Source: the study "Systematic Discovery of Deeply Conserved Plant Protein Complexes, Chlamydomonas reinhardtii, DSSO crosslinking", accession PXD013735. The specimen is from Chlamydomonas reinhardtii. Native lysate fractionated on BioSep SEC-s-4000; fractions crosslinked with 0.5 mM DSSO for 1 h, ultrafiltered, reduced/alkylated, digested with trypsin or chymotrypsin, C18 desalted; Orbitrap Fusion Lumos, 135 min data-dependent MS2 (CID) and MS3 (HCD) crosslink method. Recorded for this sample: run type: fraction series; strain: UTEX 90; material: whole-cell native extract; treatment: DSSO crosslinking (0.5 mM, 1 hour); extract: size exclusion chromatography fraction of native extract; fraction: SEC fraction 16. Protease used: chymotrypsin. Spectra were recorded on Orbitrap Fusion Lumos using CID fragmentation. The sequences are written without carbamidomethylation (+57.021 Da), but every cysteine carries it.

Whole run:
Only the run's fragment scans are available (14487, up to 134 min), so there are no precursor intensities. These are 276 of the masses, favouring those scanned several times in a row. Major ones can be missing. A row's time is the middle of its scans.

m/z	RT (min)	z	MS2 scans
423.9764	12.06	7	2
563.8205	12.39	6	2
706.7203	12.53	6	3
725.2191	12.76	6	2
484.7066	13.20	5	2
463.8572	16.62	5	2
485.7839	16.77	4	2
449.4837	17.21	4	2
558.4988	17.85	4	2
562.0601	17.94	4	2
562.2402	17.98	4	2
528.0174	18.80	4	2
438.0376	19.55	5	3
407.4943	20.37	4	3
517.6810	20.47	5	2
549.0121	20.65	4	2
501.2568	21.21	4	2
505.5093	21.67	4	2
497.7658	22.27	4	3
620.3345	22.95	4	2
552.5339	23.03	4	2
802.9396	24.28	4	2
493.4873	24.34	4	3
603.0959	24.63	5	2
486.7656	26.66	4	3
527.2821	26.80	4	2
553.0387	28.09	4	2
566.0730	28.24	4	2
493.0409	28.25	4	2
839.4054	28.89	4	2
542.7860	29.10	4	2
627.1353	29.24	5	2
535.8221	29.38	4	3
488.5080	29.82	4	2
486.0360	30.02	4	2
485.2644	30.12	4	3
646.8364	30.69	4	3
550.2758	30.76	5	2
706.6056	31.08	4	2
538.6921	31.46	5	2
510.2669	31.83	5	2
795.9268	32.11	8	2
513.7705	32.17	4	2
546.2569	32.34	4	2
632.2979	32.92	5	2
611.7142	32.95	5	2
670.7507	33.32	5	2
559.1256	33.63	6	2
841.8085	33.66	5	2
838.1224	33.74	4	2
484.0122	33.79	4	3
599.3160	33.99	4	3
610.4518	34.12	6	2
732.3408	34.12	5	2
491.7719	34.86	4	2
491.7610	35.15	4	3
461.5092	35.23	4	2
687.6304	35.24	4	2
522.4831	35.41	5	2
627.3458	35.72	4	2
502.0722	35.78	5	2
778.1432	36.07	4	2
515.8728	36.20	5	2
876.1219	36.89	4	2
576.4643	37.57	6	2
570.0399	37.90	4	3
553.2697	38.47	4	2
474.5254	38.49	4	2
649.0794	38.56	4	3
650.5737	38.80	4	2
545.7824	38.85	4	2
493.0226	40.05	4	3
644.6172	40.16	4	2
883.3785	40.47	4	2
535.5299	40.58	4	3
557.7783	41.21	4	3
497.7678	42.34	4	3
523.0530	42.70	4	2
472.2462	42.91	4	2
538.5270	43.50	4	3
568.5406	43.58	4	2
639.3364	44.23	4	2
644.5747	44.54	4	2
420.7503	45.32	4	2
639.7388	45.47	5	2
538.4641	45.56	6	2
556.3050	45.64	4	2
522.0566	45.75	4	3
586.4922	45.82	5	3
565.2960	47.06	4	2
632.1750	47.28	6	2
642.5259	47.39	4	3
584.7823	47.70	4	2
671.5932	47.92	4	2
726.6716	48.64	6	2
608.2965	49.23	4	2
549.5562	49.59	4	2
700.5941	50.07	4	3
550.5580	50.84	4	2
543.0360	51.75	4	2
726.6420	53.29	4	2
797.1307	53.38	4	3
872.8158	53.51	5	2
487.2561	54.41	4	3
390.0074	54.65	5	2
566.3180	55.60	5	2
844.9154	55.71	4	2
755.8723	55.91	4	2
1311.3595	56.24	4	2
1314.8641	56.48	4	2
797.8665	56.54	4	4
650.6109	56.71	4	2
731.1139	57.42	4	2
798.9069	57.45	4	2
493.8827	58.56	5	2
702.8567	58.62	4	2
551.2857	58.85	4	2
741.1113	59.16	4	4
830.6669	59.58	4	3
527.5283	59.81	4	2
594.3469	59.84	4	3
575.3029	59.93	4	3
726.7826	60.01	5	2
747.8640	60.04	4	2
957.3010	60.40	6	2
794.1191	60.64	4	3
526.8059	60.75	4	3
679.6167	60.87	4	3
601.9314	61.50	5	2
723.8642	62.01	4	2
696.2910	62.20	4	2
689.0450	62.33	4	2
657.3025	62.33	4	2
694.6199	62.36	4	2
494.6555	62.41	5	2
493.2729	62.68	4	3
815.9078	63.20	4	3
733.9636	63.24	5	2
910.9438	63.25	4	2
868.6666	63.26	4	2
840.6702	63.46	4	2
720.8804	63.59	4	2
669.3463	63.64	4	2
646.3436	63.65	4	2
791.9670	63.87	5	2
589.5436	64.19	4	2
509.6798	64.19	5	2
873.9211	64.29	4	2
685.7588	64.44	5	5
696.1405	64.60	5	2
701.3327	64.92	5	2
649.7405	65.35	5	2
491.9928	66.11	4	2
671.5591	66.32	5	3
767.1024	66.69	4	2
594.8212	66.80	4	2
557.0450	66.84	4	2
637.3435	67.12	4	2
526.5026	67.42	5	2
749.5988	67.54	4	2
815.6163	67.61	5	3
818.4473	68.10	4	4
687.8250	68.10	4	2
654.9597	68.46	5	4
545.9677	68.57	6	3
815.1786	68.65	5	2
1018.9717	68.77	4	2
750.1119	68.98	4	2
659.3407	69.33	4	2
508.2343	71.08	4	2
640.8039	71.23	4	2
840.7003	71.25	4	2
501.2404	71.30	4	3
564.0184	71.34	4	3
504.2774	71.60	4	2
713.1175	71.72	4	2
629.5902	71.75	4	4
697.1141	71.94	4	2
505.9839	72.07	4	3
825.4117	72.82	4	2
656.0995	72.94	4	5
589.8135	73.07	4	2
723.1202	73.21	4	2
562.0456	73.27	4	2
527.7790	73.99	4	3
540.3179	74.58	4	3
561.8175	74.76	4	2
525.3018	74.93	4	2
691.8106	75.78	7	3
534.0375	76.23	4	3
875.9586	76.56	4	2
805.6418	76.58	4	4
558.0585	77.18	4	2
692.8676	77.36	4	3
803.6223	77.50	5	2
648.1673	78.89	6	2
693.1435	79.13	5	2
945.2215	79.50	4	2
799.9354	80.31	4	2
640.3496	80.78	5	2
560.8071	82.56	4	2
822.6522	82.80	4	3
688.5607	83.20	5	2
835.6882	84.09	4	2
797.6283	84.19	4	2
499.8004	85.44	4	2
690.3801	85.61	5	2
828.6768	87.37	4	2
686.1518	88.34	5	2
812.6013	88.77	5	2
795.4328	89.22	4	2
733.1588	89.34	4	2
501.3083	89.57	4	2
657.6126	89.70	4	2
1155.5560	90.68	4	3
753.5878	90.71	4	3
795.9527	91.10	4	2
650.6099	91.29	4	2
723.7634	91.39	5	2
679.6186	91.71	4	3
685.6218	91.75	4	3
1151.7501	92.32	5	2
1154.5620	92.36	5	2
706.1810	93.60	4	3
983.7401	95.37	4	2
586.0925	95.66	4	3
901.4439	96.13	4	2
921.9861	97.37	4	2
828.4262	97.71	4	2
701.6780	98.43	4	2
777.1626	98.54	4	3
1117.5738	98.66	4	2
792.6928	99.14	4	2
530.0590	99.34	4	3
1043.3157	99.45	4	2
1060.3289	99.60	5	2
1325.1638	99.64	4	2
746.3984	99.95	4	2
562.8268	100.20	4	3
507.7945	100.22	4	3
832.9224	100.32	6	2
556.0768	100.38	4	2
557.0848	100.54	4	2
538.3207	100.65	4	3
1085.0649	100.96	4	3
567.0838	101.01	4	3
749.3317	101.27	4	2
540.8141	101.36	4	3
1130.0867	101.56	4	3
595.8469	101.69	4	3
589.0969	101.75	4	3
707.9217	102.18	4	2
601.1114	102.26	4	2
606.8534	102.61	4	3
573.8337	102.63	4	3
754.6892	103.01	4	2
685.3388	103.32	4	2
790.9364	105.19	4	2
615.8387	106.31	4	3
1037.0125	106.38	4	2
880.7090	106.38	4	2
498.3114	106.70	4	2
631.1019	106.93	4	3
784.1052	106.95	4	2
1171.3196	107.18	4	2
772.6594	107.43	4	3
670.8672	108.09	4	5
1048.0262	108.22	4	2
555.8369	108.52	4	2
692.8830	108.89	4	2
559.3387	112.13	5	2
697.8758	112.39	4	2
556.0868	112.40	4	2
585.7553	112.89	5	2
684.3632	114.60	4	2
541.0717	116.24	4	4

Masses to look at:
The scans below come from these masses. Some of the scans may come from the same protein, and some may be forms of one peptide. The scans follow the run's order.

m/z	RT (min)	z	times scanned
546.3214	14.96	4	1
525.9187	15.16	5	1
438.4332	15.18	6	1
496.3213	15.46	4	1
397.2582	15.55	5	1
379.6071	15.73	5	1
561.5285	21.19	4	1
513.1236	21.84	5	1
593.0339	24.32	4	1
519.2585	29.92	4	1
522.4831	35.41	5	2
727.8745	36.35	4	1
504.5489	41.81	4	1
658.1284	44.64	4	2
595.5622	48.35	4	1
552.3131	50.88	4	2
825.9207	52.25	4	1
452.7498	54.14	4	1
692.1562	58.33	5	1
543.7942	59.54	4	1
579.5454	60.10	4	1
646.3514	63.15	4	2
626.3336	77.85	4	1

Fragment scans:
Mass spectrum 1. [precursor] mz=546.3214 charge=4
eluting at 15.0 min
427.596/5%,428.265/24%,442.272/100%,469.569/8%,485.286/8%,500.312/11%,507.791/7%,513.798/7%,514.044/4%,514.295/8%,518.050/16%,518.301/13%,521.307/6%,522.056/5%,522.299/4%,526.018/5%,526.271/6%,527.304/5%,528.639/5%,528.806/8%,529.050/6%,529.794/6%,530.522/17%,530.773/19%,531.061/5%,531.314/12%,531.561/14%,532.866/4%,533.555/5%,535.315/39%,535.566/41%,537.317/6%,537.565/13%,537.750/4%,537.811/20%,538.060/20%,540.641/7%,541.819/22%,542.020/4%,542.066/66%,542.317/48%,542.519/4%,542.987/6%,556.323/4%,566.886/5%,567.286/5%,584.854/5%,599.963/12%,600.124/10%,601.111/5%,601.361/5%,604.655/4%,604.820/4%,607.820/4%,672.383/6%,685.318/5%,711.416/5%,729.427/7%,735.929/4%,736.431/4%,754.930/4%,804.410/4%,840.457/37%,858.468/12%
Interpreted peaks:
442.272 b11+++
485.286 b12+++
507.791 y9++
514.295 y18++++
541.819 precursor-H2O++++
542.066 precursor-NH3++++
542.317 precursor-NH3++++ iso1
542.987 y14+++
556.323 b5
584.854 b10++
711.416 y7-H2O
729.427 y7
735.929 y13++
736.431 y13++ iso1
840.457 y8-H2O
858.468 y8
Interpretation: KAARERKATRREERLAAGL - good

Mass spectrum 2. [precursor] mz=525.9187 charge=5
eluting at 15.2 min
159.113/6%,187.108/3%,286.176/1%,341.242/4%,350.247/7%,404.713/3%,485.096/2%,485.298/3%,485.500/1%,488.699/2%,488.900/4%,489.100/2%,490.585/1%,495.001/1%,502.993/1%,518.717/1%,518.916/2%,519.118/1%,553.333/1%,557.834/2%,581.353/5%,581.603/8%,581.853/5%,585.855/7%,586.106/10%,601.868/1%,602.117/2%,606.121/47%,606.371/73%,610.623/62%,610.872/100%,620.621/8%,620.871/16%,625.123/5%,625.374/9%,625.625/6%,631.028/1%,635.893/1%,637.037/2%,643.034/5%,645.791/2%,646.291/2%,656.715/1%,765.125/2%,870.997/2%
Interpreted peaks:
159.113 a2
187.108 b2
286.176 b3
350.247 y6++
488.699 y21^5
488.900 y21^5 iso1
489.100 y21^5 iso2
557.834 y10-NH3++
625.374 b11-H2O++
643.034 b17+++
Interpretation: SVVIQKEKNQIKVTTTEPKKAKK - tentative

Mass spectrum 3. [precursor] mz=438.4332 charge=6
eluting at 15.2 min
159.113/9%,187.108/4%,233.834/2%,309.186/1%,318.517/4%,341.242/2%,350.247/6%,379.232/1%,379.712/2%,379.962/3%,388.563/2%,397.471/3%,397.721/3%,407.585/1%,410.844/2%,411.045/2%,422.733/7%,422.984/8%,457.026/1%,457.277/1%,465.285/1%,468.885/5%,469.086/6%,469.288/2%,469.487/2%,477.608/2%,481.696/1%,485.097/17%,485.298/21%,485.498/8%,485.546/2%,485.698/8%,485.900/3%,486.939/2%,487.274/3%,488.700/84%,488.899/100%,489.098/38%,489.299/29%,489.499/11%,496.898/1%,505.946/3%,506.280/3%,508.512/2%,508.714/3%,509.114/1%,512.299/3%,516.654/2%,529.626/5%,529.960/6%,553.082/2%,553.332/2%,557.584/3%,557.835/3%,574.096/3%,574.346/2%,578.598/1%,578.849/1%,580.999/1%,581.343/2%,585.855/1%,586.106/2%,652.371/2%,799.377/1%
Interpreted peaks:
159.113 a2
187.108 b2
233.834 y6+++
350.247 y6++
465.285 y8++
557.835 y10-NH3++
Interpretation: SVVIQKEKNQIKVTTTEPKKAKK - tentative

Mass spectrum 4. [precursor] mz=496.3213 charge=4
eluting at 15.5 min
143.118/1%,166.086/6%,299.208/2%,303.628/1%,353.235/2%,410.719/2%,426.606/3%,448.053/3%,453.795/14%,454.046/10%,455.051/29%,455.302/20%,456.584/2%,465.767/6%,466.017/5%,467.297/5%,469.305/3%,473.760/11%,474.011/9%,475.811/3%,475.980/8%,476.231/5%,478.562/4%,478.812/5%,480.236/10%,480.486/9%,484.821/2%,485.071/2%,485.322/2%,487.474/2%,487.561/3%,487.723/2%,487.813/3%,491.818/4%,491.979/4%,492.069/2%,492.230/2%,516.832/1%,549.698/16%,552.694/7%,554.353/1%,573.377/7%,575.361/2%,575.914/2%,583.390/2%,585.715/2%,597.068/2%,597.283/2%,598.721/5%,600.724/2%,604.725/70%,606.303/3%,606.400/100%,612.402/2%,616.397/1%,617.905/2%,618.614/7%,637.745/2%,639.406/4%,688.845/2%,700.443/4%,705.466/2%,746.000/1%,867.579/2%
Interpreted peaks:
143.118 a2
166.086 y1
353.235 y6++
426.606 b14+++
453.795 y18++++
454.046 y18++++ iso1
455.302 b5
467.297 y14+++
469.305 b15+++
475.811 b10++
478.562 y19++++
478.812 y19++++ iso1
491.818 precursor-H2O++++
492.069 precursor-NH3++++
516.832 y10++
552.694 y16+++
573.377 b18+++
575.361 b13++
583.390 b6
585.715 y17+++
604.725 y18+++
606.400 b19+++
616.397 y12++
637.745 y19+++
639.406 b14++
700.443 y14++
705.466 y6
Interpretation: AVGVKKPAAKGAAKKKALVF - firm

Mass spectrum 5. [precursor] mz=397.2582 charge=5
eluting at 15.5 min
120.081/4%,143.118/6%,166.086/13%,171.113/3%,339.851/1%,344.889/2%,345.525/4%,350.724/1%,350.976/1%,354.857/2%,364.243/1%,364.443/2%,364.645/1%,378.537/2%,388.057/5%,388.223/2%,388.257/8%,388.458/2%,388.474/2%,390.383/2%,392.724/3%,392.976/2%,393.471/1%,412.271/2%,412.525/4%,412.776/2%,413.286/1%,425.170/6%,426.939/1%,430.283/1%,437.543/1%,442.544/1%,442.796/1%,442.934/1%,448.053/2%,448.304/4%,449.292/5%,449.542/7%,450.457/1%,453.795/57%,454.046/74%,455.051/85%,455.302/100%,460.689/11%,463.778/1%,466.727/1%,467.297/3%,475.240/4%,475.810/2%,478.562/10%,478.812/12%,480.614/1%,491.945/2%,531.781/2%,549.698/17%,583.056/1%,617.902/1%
The same neutral mass as scan 4, in a different charge state and at about the same time. Recurring here: scan 4's b5, b10++, y1 and y14+++.
Interpreted peaks:
120.081 imm. F
143.118 a2
166.086 y1
171.113 b2
344.889 y10+++
413.286 GVKK internal
455.302 b5
467.297 y14+++
475.810 b10++
Interpretation: AVGVKKPAAKGAAKKKALVF - good

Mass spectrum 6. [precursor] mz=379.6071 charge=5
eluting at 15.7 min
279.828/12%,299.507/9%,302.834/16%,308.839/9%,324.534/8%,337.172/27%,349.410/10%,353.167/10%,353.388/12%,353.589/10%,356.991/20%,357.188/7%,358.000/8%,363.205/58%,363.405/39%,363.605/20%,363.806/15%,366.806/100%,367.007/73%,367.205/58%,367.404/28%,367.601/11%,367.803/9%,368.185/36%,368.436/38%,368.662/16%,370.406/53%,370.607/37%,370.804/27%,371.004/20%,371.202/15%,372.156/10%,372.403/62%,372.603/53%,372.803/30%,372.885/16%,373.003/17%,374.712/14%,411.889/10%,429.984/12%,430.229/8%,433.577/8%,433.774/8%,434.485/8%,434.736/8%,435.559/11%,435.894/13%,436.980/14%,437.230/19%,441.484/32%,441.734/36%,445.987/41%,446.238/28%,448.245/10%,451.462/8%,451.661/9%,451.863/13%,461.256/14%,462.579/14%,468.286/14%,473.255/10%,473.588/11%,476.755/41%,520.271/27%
Interpreted peaks:
366.806 precursor-CH4SO^5
367.007 precursor-CH4SO^5 iso1
367.205 precursor-CH4SO^5 iso2
367.404 precursor-CH4SO^5 iso3
448.245 y7++
476.755 y8++
520.271 y9++
Interpretation: [+42.0106]-ANKRKGGTSGNKFRM[+15.9949]AL - tentative

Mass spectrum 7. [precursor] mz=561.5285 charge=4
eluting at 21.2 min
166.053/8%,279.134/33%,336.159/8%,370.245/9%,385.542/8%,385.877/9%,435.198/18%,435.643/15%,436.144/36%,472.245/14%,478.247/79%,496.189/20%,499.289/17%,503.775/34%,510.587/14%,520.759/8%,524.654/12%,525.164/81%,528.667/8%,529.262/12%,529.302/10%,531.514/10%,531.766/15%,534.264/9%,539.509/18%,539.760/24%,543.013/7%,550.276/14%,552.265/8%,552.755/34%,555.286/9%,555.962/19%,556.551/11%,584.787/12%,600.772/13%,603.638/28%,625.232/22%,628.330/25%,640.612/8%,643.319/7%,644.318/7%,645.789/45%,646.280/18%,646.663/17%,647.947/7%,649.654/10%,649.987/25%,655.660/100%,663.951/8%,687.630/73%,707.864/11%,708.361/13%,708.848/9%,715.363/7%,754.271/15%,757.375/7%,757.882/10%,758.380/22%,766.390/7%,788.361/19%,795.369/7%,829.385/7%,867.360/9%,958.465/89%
Interpreted peaks:
279.134 y2
435.198 b3
472.245 b11+++
510.587 b12+++
534.264 b13+++
603.638 y15+++
643.319 y5
655.660 b16+++
707.864 b11++
708.361 b11++ iso1
829.385 y7
Interpretation: RYDHQERITSKDALNHPY - tentative

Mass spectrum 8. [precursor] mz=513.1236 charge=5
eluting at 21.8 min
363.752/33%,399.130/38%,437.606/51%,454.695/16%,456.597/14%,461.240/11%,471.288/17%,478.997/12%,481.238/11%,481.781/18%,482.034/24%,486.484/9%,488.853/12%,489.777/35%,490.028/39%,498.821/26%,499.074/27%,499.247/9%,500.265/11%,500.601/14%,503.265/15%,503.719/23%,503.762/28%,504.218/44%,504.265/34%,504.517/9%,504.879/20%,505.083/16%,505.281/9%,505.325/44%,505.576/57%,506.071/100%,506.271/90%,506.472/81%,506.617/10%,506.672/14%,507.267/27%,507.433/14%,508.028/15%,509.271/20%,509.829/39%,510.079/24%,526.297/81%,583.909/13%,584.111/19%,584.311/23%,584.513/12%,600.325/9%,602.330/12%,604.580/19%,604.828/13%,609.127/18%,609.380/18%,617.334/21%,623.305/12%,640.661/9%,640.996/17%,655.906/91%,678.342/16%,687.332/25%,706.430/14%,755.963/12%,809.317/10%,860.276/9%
Interpreted peaks:
437.606 y11+++
471.288 y12+++
509.271 b5-NH3
526.297 b5
655.906 y11++
706.430 y12++
755.963 y13++
Interpretation: KGKPDLRKKVTPAVVIRQRKPF - tentative

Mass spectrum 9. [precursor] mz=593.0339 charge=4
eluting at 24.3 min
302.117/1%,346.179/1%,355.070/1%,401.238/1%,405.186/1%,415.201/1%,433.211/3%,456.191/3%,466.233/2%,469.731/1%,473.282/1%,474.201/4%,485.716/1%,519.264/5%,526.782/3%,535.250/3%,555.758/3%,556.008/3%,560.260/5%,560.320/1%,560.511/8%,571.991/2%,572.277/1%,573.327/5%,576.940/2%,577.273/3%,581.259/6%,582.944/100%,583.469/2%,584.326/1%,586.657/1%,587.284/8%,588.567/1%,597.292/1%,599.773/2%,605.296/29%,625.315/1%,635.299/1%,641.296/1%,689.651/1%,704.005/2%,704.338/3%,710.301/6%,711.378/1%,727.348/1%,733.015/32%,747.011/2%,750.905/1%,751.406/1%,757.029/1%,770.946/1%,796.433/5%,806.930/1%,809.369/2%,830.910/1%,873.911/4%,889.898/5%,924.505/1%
Interpreted peaks:
405.186 b6++
466.233 y4
581.259 b4
605.296 y6-NH3
635.299 b16+++
710.301 b5
809.369 b6
Interpretation: RYNM[+15.9949]EVRQHAFNANGVSNVF - tentative

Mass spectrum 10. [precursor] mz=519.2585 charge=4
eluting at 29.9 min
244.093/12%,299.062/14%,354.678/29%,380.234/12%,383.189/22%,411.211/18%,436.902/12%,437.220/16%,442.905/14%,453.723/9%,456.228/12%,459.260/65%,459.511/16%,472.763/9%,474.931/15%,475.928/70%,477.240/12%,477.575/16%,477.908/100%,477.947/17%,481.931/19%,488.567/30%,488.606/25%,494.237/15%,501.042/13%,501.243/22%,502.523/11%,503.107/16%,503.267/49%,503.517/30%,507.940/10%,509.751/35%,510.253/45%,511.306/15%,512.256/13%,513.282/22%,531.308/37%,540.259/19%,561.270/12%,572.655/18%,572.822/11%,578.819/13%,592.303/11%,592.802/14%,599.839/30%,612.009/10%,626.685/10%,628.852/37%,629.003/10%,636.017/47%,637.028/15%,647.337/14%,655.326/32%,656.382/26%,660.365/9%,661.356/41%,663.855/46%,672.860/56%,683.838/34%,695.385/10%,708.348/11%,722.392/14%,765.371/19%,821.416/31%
Interpreted peaks:
354.678 y6++
383.189 y7++
437.220 b11+++
456.228 b12+++
512.256 b14+++
540.259 y4
561.270 b15+++
655.326 b11++
672.860 y12-H2O++
683.838 b12++
708.348 y6
765.371 y7
Interpretation: SSDREHKDLLQGPAM[+15.9949]ARF - tentative

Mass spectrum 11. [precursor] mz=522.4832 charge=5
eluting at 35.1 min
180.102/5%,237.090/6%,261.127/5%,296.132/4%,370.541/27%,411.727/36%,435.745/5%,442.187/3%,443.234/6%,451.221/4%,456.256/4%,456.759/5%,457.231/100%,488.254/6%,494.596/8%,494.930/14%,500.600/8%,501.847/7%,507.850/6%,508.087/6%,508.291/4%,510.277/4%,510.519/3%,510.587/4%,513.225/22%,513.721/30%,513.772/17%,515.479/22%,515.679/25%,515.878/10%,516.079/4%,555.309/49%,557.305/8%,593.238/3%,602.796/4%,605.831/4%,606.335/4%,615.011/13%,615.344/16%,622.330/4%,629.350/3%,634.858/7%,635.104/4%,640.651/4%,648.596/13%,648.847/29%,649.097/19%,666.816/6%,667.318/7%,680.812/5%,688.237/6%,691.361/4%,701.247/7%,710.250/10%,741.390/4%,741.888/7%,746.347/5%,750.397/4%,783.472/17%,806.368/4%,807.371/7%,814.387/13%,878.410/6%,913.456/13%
Interpreted peaks:
370.541 y10+++
435.745 y7++
500.600 b13+++
555.309 y10++
605.831 y11++
606.335 y11++ iso1
691.361 b12-NH3++
741.390 b13-H2O++
741.888 b13-NH3++
750.397 b13++
Interpretation: QQPVLKKAFQDDTPAAPPPKREF - tentative; alternatively AGTSPSRRRSRSRSRSRGRHSPGG - speculative
Another sequence also explains some of the peaks.

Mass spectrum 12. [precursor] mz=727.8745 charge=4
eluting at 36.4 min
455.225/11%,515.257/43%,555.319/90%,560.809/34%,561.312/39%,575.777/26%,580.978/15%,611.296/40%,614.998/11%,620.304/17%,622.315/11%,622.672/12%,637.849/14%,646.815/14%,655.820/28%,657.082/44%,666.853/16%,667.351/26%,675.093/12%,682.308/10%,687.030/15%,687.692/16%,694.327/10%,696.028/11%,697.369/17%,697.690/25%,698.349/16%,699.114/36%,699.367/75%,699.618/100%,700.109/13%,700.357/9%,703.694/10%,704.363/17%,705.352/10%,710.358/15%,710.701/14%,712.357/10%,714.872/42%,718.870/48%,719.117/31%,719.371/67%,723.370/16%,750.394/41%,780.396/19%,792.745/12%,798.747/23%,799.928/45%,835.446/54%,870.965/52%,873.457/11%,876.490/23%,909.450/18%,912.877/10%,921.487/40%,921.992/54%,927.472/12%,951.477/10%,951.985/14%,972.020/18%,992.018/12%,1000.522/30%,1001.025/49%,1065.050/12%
Interpreted peaks:
455.225 b9++
515.257 b5
575.777 b12-H2O++
580.978 y16+++
611.296 b13-H2O++
620.304 b13++
622.315 y10++
646.815 b14-H2O++
655.820 b14++
667.351 y19+++
699.114 y27++++
699.367 y27++++ iso1
699.618 y27++++ iso2
705.352 b15++
714.872 y12++
723.370 precursor-H2O++++
750.394 y13++
780.396 b8
798.747 y23+++
799.928 y14++
835.446 y15++
870.965 y16++
909.450 b9
921.487 y17++
921.992 y17++ iso1
972.020 y18++
992.018 y19-NH3++
1000.522 y19++
1001.025 y19++ iso1
1065.050 y20++
Interpretation: DRATAPPAEGTTAAVAGKSLPERDREEL - good

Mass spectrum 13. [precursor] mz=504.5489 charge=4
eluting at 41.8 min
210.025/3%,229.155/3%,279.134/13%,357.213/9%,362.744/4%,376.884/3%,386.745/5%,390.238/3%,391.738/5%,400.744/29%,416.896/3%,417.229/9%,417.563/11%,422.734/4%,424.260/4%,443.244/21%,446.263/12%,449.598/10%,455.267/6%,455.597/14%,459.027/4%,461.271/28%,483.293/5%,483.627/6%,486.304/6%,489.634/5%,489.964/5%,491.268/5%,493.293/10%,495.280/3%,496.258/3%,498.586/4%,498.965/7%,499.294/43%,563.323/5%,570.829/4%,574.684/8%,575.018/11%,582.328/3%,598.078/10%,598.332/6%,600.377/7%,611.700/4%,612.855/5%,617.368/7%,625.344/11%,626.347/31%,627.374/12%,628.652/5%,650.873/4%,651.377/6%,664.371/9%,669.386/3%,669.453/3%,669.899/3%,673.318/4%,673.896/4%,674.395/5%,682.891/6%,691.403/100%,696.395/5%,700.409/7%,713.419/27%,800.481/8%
Interpreted peaks:
391.738 b7++
563.323 b10++
574.684 b15+++
575.018 b15+++ iso1
612.855 b11++
617.368 y10++
669.386 b12++
Interpretation: VLERGARLTEVLKQKQF - good

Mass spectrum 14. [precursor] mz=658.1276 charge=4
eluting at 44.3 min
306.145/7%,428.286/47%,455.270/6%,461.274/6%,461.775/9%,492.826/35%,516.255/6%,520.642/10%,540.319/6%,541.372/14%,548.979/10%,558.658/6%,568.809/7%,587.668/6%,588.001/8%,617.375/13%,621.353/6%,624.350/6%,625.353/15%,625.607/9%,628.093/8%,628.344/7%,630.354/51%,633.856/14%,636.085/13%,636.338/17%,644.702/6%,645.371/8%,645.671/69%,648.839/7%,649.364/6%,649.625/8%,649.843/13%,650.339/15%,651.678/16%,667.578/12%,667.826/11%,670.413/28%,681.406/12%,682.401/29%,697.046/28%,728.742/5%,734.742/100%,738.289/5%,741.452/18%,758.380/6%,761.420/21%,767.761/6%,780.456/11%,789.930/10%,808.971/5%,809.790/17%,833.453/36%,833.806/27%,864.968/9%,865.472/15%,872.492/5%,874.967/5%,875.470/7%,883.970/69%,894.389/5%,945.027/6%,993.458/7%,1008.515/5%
Interpreted peaks:
428.286 y4
455.270 b13+++
520.642 b15+++
541.372 y5
558.658 b17+++
587.668 b18+++
588.001 b18+++ iso1
624.350 b12-NH3++
630.354 b19+++
633.856 y13++
670.413 y6
682.401 b13++
697.046 b21+++
734.742 b22+++
741.452 y7
780.456 b15++
808.971 b16++
809.790 b24+++
872.492 b18-NH3++
945.027 b19++
Interpretation: AVPRRRSGLAEAVPVGGSQAELPKAL - good

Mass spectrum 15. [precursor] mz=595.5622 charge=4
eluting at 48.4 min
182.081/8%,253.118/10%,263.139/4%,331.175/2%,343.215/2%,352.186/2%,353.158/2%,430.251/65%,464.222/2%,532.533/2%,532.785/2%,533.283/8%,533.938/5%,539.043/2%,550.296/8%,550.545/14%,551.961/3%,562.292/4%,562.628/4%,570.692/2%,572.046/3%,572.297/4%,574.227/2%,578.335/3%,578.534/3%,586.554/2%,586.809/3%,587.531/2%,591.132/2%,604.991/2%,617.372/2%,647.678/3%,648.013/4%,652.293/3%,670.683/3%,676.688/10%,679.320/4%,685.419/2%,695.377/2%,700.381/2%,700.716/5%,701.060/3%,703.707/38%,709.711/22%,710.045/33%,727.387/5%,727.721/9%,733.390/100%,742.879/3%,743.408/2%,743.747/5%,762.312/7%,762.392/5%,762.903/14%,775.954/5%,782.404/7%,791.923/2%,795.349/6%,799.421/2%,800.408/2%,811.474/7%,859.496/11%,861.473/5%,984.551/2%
Interpreted peaks:
182.081 y1
253.118 y2
352.186 y3
533.283 b14+++
562.292 b15+++
562.628 b15+++ iso1
604.991 b16+++
647.678 b17+++
648.013 b17+++ iso1
676.688 b18+++
695.377 y6
709.711 b19+++
710.045 b19+++ iso1
733.390 b20+++
742.879 b13++
782.404 y7
799.421 b14++
Interpretation: RDTGKHAVIIYDDLSKQSVAY - good

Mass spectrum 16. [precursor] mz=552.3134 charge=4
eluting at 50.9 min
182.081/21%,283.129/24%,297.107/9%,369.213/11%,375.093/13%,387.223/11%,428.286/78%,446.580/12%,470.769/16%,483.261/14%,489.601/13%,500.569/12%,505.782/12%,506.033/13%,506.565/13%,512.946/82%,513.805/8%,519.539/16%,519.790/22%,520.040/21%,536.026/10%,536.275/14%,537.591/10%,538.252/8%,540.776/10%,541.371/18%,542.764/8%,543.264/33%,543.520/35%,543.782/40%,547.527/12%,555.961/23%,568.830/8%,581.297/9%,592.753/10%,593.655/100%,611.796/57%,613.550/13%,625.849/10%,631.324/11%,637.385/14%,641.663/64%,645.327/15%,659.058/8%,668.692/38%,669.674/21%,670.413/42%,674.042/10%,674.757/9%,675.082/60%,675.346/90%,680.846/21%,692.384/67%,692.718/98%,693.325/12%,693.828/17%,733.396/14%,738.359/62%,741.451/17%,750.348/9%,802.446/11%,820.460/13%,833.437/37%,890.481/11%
Compared with scan 14, the neutral mass is about 423.26 Da lighter. The peaks in common include scan 14's y4, y5, y6 and y7. Shifted by that mass, divided by the ion's charge: that scan's b13++ to 470.769 (b9++ here), b15++ to 568.830 (b11++ here), b18+++ to 446.580 (b14+++ here), b19++ to 733.396 (b15++ here), b21+++ to 555.961 (b17+++ here).
Interpreted peaks:
428.286 y4
446.580 b14+++
470.769 b9++
512.946 b16+++
541.371 y5
555.961 b17+++
568.830 b11++
593.655 b18+++
625.849 b13++
670.413 y6
692.384 b21+++
692.718 b21+++ iso1
733.396 b15++
741.451 y7
833.437 b17++
Interpretation: RRSGLAEAVPVGGSQAELPKAL - good

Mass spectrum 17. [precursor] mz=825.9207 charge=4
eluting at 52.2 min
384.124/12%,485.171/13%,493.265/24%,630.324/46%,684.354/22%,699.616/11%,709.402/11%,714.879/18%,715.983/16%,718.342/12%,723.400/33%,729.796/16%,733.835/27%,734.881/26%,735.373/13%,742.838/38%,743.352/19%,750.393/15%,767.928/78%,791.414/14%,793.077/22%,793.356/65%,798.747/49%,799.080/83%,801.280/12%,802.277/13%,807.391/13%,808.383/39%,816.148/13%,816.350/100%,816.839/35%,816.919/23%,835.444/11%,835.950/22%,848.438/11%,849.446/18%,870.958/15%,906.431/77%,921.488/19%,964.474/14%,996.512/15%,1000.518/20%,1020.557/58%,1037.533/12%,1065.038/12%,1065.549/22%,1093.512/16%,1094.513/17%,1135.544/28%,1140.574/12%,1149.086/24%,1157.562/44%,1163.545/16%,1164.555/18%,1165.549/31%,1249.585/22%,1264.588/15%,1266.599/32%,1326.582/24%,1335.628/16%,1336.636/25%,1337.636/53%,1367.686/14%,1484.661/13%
Interpreted peaks:
714.879 y12++
750.393 y13++
791.414 y14-NH3++
798.747 y23+++
799.080 y23+++ iso1
835.444 y15++
835.950 y15++ iso1
870.958 y16++
906.431 b8
921.488 y17++
1000.518 y19++
1065.038 y20++
1065.549 y20++ iso1
1140.574 y22-NH3++
1149.086 y22++
Interpretation: DLYDRATAPPAEGTTAAVAGKSLPERDREEL as its M+1 isotope - good

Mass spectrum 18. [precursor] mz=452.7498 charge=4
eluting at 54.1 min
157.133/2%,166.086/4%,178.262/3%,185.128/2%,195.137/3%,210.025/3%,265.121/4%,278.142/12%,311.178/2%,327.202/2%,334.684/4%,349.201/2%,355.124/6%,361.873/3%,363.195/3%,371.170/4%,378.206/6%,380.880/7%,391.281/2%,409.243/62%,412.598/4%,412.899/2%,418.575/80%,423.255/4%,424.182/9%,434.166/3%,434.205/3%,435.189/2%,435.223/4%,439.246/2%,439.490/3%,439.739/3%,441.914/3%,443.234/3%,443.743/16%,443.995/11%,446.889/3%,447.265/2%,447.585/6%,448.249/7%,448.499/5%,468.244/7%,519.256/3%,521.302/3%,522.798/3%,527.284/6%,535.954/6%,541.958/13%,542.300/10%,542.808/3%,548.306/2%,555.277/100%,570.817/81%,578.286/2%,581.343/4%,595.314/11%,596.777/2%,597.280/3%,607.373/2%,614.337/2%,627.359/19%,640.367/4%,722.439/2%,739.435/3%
Interpreted peaks:
157.133 a2
166.086 y1
185.128 b2
278.142 y5++
334.684 y6++
361.873 b9+++
363.195 y7++
380.880 b10+++
418.575 b11+++
447.585 b12+++
448.249 precursor-H2O++++
448.499 precursor-H2O++++ iso1
468.244 y4
541.958 y14+++
548.306 b15+++
555.277 y5
570.817 b10++
627.359 b11++
Interpretation: ALPRVRDFQGISSKSF - good

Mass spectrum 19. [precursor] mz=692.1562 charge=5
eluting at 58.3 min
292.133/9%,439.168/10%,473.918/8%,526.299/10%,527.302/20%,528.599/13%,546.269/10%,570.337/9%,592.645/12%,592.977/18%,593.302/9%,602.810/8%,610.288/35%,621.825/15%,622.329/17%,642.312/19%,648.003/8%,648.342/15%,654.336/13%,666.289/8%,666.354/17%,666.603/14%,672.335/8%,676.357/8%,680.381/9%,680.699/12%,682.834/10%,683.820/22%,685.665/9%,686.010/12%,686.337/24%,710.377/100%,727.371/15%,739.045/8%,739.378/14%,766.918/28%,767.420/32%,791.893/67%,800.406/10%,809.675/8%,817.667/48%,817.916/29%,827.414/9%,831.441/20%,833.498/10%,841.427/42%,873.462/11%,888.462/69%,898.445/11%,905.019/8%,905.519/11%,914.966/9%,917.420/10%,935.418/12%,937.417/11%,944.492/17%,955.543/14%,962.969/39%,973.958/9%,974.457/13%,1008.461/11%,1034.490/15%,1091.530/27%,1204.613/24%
Interpreted peaks:
473.918 y12+++
592.645 y15+++
592.977 y15+++ iso1
621.825 b10++
622.329 b10++ iso1
642.312 b16+++
710.377 y12++
727.371 b12++
739.045 y19+++
739.378 y19+++ iso1
766.918 y13++
767.420 y13++ iso1
791.893 b13++
831.441 y14++
841.427 b14++
888.462 y15++
898.445 b15++
962.969 b16++
Interpretation: NCGLRKVWLDPNEVNEISM[+15.9949]ANSRQNVRKL - good

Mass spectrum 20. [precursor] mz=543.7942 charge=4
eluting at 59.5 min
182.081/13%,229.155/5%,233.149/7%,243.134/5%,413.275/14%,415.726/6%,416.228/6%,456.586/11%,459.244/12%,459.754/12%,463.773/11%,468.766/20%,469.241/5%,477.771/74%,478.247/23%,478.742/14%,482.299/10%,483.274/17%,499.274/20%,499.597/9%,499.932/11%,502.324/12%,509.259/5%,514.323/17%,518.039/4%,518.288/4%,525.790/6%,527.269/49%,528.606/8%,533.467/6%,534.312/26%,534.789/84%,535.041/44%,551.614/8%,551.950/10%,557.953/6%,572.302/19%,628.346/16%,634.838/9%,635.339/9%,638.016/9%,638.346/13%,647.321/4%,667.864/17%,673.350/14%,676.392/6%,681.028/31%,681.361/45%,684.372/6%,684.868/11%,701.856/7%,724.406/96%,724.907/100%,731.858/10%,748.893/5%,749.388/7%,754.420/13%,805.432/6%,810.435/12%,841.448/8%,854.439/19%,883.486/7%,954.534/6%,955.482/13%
Interpreted peaks:
243.134 y2-H2O
456.586 b13+++
499.597 b14+++
499.932 b14+++ iso1
502.324 y4
528.606 b15+++
634.838 b12++
635.339 b12++ iso1
638.016 b18+++
638.346 b18+++ iso1
676.392 y6
681.028 b19+++
681.361 b19+++ iso1
684.372 b13++
684.868 b13++ iso1
748.893 b14++
749.388 b14++ iso1
805.432 y7
Interpretation: RGIGDASQNQKIVESSLKEL - speculative; alternatively QAARHAAVDRAAAATRTHAAR - speculative
Another sequence also explains some of the peaks.

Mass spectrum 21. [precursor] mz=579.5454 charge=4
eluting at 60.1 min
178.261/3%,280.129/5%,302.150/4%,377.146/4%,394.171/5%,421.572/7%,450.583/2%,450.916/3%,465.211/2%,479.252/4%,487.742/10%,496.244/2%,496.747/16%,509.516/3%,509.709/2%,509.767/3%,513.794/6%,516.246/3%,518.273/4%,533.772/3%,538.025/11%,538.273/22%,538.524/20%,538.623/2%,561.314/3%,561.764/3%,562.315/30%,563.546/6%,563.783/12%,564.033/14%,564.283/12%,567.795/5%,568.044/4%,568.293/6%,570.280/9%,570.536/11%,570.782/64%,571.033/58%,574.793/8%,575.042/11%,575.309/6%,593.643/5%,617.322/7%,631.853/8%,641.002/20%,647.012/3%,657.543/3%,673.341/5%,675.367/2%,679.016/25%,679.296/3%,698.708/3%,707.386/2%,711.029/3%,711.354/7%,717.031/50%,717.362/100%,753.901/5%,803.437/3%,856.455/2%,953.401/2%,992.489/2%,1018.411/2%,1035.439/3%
Interpreted peaks:
280.129 y2
377.146 y3-NH3
394.171 y3
421.572 b10+++
450.583 b11+++
450.916 b11+++ iso1
465.211 y4
509.767 b8-H2O++
574.793 precursor-H2O++++
575.042 precursor-NH3++++
575.309 b9++
593.643 b15+++
617.322 b16+++
631.853 b10++
641.002 b17+++
675.367 b11++
679.016 b18+++
717.031 b19+++
717.362 b19+++ iso1
1035.439 y10-NH3
Interpretation: RQLFHPEQLISGKEDAANNF as its M+1 isotope - good

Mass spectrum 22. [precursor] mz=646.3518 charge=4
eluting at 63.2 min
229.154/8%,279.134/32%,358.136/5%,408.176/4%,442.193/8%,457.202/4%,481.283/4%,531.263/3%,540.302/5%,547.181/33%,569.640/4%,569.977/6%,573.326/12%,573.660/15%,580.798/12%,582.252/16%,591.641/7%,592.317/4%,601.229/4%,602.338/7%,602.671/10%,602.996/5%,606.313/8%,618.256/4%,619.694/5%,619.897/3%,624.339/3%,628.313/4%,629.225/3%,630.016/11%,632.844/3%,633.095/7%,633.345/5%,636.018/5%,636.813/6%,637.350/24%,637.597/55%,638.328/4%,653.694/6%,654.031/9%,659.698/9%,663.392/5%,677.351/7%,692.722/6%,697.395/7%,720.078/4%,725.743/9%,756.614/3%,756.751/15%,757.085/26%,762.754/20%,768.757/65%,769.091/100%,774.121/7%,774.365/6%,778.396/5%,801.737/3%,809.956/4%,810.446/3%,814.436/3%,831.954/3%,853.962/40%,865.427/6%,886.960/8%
Interpreted peaks:
279.134 y2
408.176 y3
540.302 b15+++
573.326 b16+++
573.660 b16+++ iso1
602.338 b17+++
602.671 b17+++ iso1
606.313 y5
636.018 b18+++
659.698 b19+++
677.351 y6
692.722 b20+++
697.395 b13++
725.743 b21+++
768.757 b22+++
769.091 b22+++ iso1
778.396 y7
809.956 b15++
865.427 y8
Interpretation: GKKSKLGFTVYPSPQVSTAVVEPY - good

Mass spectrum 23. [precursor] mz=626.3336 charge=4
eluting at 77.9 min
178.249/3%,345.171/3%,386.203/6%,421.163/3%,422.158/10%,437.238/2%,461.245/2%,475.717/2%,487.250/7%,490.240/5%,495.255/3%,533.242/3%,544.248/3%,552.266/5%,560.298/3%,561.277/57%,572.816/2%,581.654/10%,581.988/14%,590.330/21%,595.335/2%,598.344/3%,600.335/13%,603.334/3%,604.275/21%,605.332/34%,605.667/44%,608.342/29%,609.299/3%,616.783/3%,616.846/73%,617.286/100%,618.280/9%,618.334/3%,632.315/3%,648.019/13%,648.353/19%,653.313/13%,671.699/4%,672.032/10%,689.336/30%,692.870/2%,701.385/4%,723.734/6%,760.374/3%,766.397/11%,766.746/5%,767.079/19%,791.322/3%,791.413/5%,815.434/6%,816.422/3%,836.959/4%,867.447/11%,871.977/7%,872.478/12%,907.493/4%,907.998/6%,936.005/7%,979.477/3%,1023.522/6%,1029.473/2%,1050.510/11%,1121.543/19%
Interpreted peaks:
345.171 y6++
490.240 y3
544.248 y4-NH3
561.277 y4
581.654 b16+++
581.988 b16+++ iso1
605.332 b17+++
605.667 b17+++ iso1
632.315 y5
648.019 b19+++
648.353 b19+++ iso1
671.699 b20+++
689.336 y6
723.734 b21+++
760.374 y7
766.746 b22+++
815.434 b15++
871.977 b16++
872.478 b16++ iso1
907.493 b17++
907.998 b17++ iso1
936.005 b18++
Interpretation: VIVRGTANM[+15.9949]KDVLTDLAGAAREW - good

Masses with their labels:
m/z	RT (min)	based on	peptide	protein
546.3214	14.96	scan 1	KAARERKATRREERLAAGL	Ribosomal protein L19 (A8IA18)
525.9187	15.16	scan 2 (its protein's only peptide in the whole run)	SVVIQKEKNQIKVTTTEPKKAKK (uncertain)	Large ribosomal subunit protein bL9c (A0A2K3D5T7), if the peptide is right (rests on one peptide)
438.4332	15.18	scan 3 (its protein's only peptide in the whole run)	SVVIQKEKNQIKVTTTEPKKAKK (uncertain)	Large ribosomal subunit protein bL9c (A0A2K3D5T7), if the peptide is right (rests on one peptide)
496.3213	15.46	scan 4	AVGVKKPAAKGAAKKKALVF	Large ribosomal subunit protein eL22 (A8JI94)
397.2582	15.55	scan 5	AVGVKKPAAKGAAKKKALVF	Large ribosomal subunit protein eL22 (A8JI94)
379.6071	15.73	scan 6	[+42.0106]-ANKRKGGTSGNKFRM[+15.9949]AL (uncertain)	Uncharacterized protein (A8J9W0), if the peptide is right
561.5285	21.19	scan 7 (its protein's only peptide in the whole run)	RYDHQERITSKDALNHPY (only a guess)	non-specific serine/threonine protein kinase (A8JF80), if the peptide is right (rests on one peptide)
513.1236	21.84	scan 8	KGKPDLRKKVTPAVVIRQRKPF (uncertain)	Uncharacterized protein (A8J9W0), if the peptide is right
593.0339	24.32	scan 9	RYNM[+15.9949]EVRQHAFNANGVSNVF (uncertain)	tRNA (uracil(54)-C(5))-methyltransferase (A0A2K3E624), if the peptide is right
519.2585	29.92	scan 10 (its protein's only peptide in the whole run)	SSDREHKDLLQGPAM[+15.9949]ARF (uncertain)	U-box domain-containing protein (A0A2K3CRZ3), if the peptide is right (rests on one peptide)
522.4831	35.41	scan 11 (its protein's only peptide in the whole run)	QQPVLKKAFQDDTPAAPPPKREF (uncertain)	PETO, if the peptide is right (rests on one peptide)
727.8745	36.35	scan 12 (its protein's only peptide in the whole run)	DRATAPPAEGTTAAVAGKSLPERDREEL	Suppressor of forked domain-containing protein (A0A2K3CUA0) (rests on one peptide)
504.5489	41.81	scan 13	VLERGARLTEVLKQKQF	atpA
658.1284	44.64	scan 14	AVPRRRSGLAEAVPVGGSQAELPKAL	Uncharacterized protein (A0A2K3DD56)
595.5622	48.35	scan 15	RDTGKHAVIIYDDLSKQSVAY	atpA
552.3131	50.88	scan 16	RRSGLAEAVPVGGSQAELPKAL	Uncharacterized protein (A0A2K3DD56)
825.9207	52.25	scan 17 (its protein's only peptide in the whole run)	DLYDRATAPPAEGTTAAVAGKSLPERDREEL as its M+1 isotope	Suppressor of forked domain-containing protein (A0A2K3CUA0) (rests on one peptide)
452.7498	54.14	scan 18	ALPRVRDFQGISSKSF	rpl5
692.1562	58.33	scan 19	NCGLRKVWLDPNEVNEISM[+15.9949]ANSRQNVRKL	Ribosomal protein L19 (A8IA18)
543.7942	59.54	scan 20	RGIGDASQNQKIVESSLKEL (only a guess)	rpl5, if the peptide is right
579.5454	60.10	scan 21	RQLFHPEQLISGKEDAANNF as its M+1 isotope	TUBA2 (or a close relative)
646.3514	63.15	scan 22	GKKSKLGFTVYPSPQVSTAVVEPY	TUBA2 (or a close relative)
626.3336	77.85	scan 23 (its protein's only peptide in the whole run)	VIVRGTANM[+15.9949]KDVLTDLAGAAREW	Fungal lipase-type domain-containing protein (A0A2K3DE56) (rests on one peptide)

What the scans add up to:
- Scans 1 and 19: 2 peptides of Ribosomal protein L19 (CHLRE_02g075700v5, A8IA18). These scans cover residues 16-44 and 167-185 of its 200 residues.
- Scans 12 and 17: 2 peptides of Suppressor of forked domain-containing protein (CHLRE_16g670300v5, A0A2K3CUA0). These scans cover residues 631-661 of its 801 residues.
- Scans 13 and 15: 2 peptides of ATP synthase subunit alpha (atpA, Q96550). These scans cover residues 321-341 and 480-496 of its 569 residues.
- Scans 14 and 16: 2 peptides of Uncharacterized protein (CHLRE_09g396800v5, A0A2K3DD56). These scans cover residues 346-371 of its 416 residues.
- Scans 21 and 22: 2 peptides of Tubulin alpha-2 chain (TUBA2, P09205). These scans cover residues 84-103 and 162-185 of its 451 residues. Each could also come from a close relative.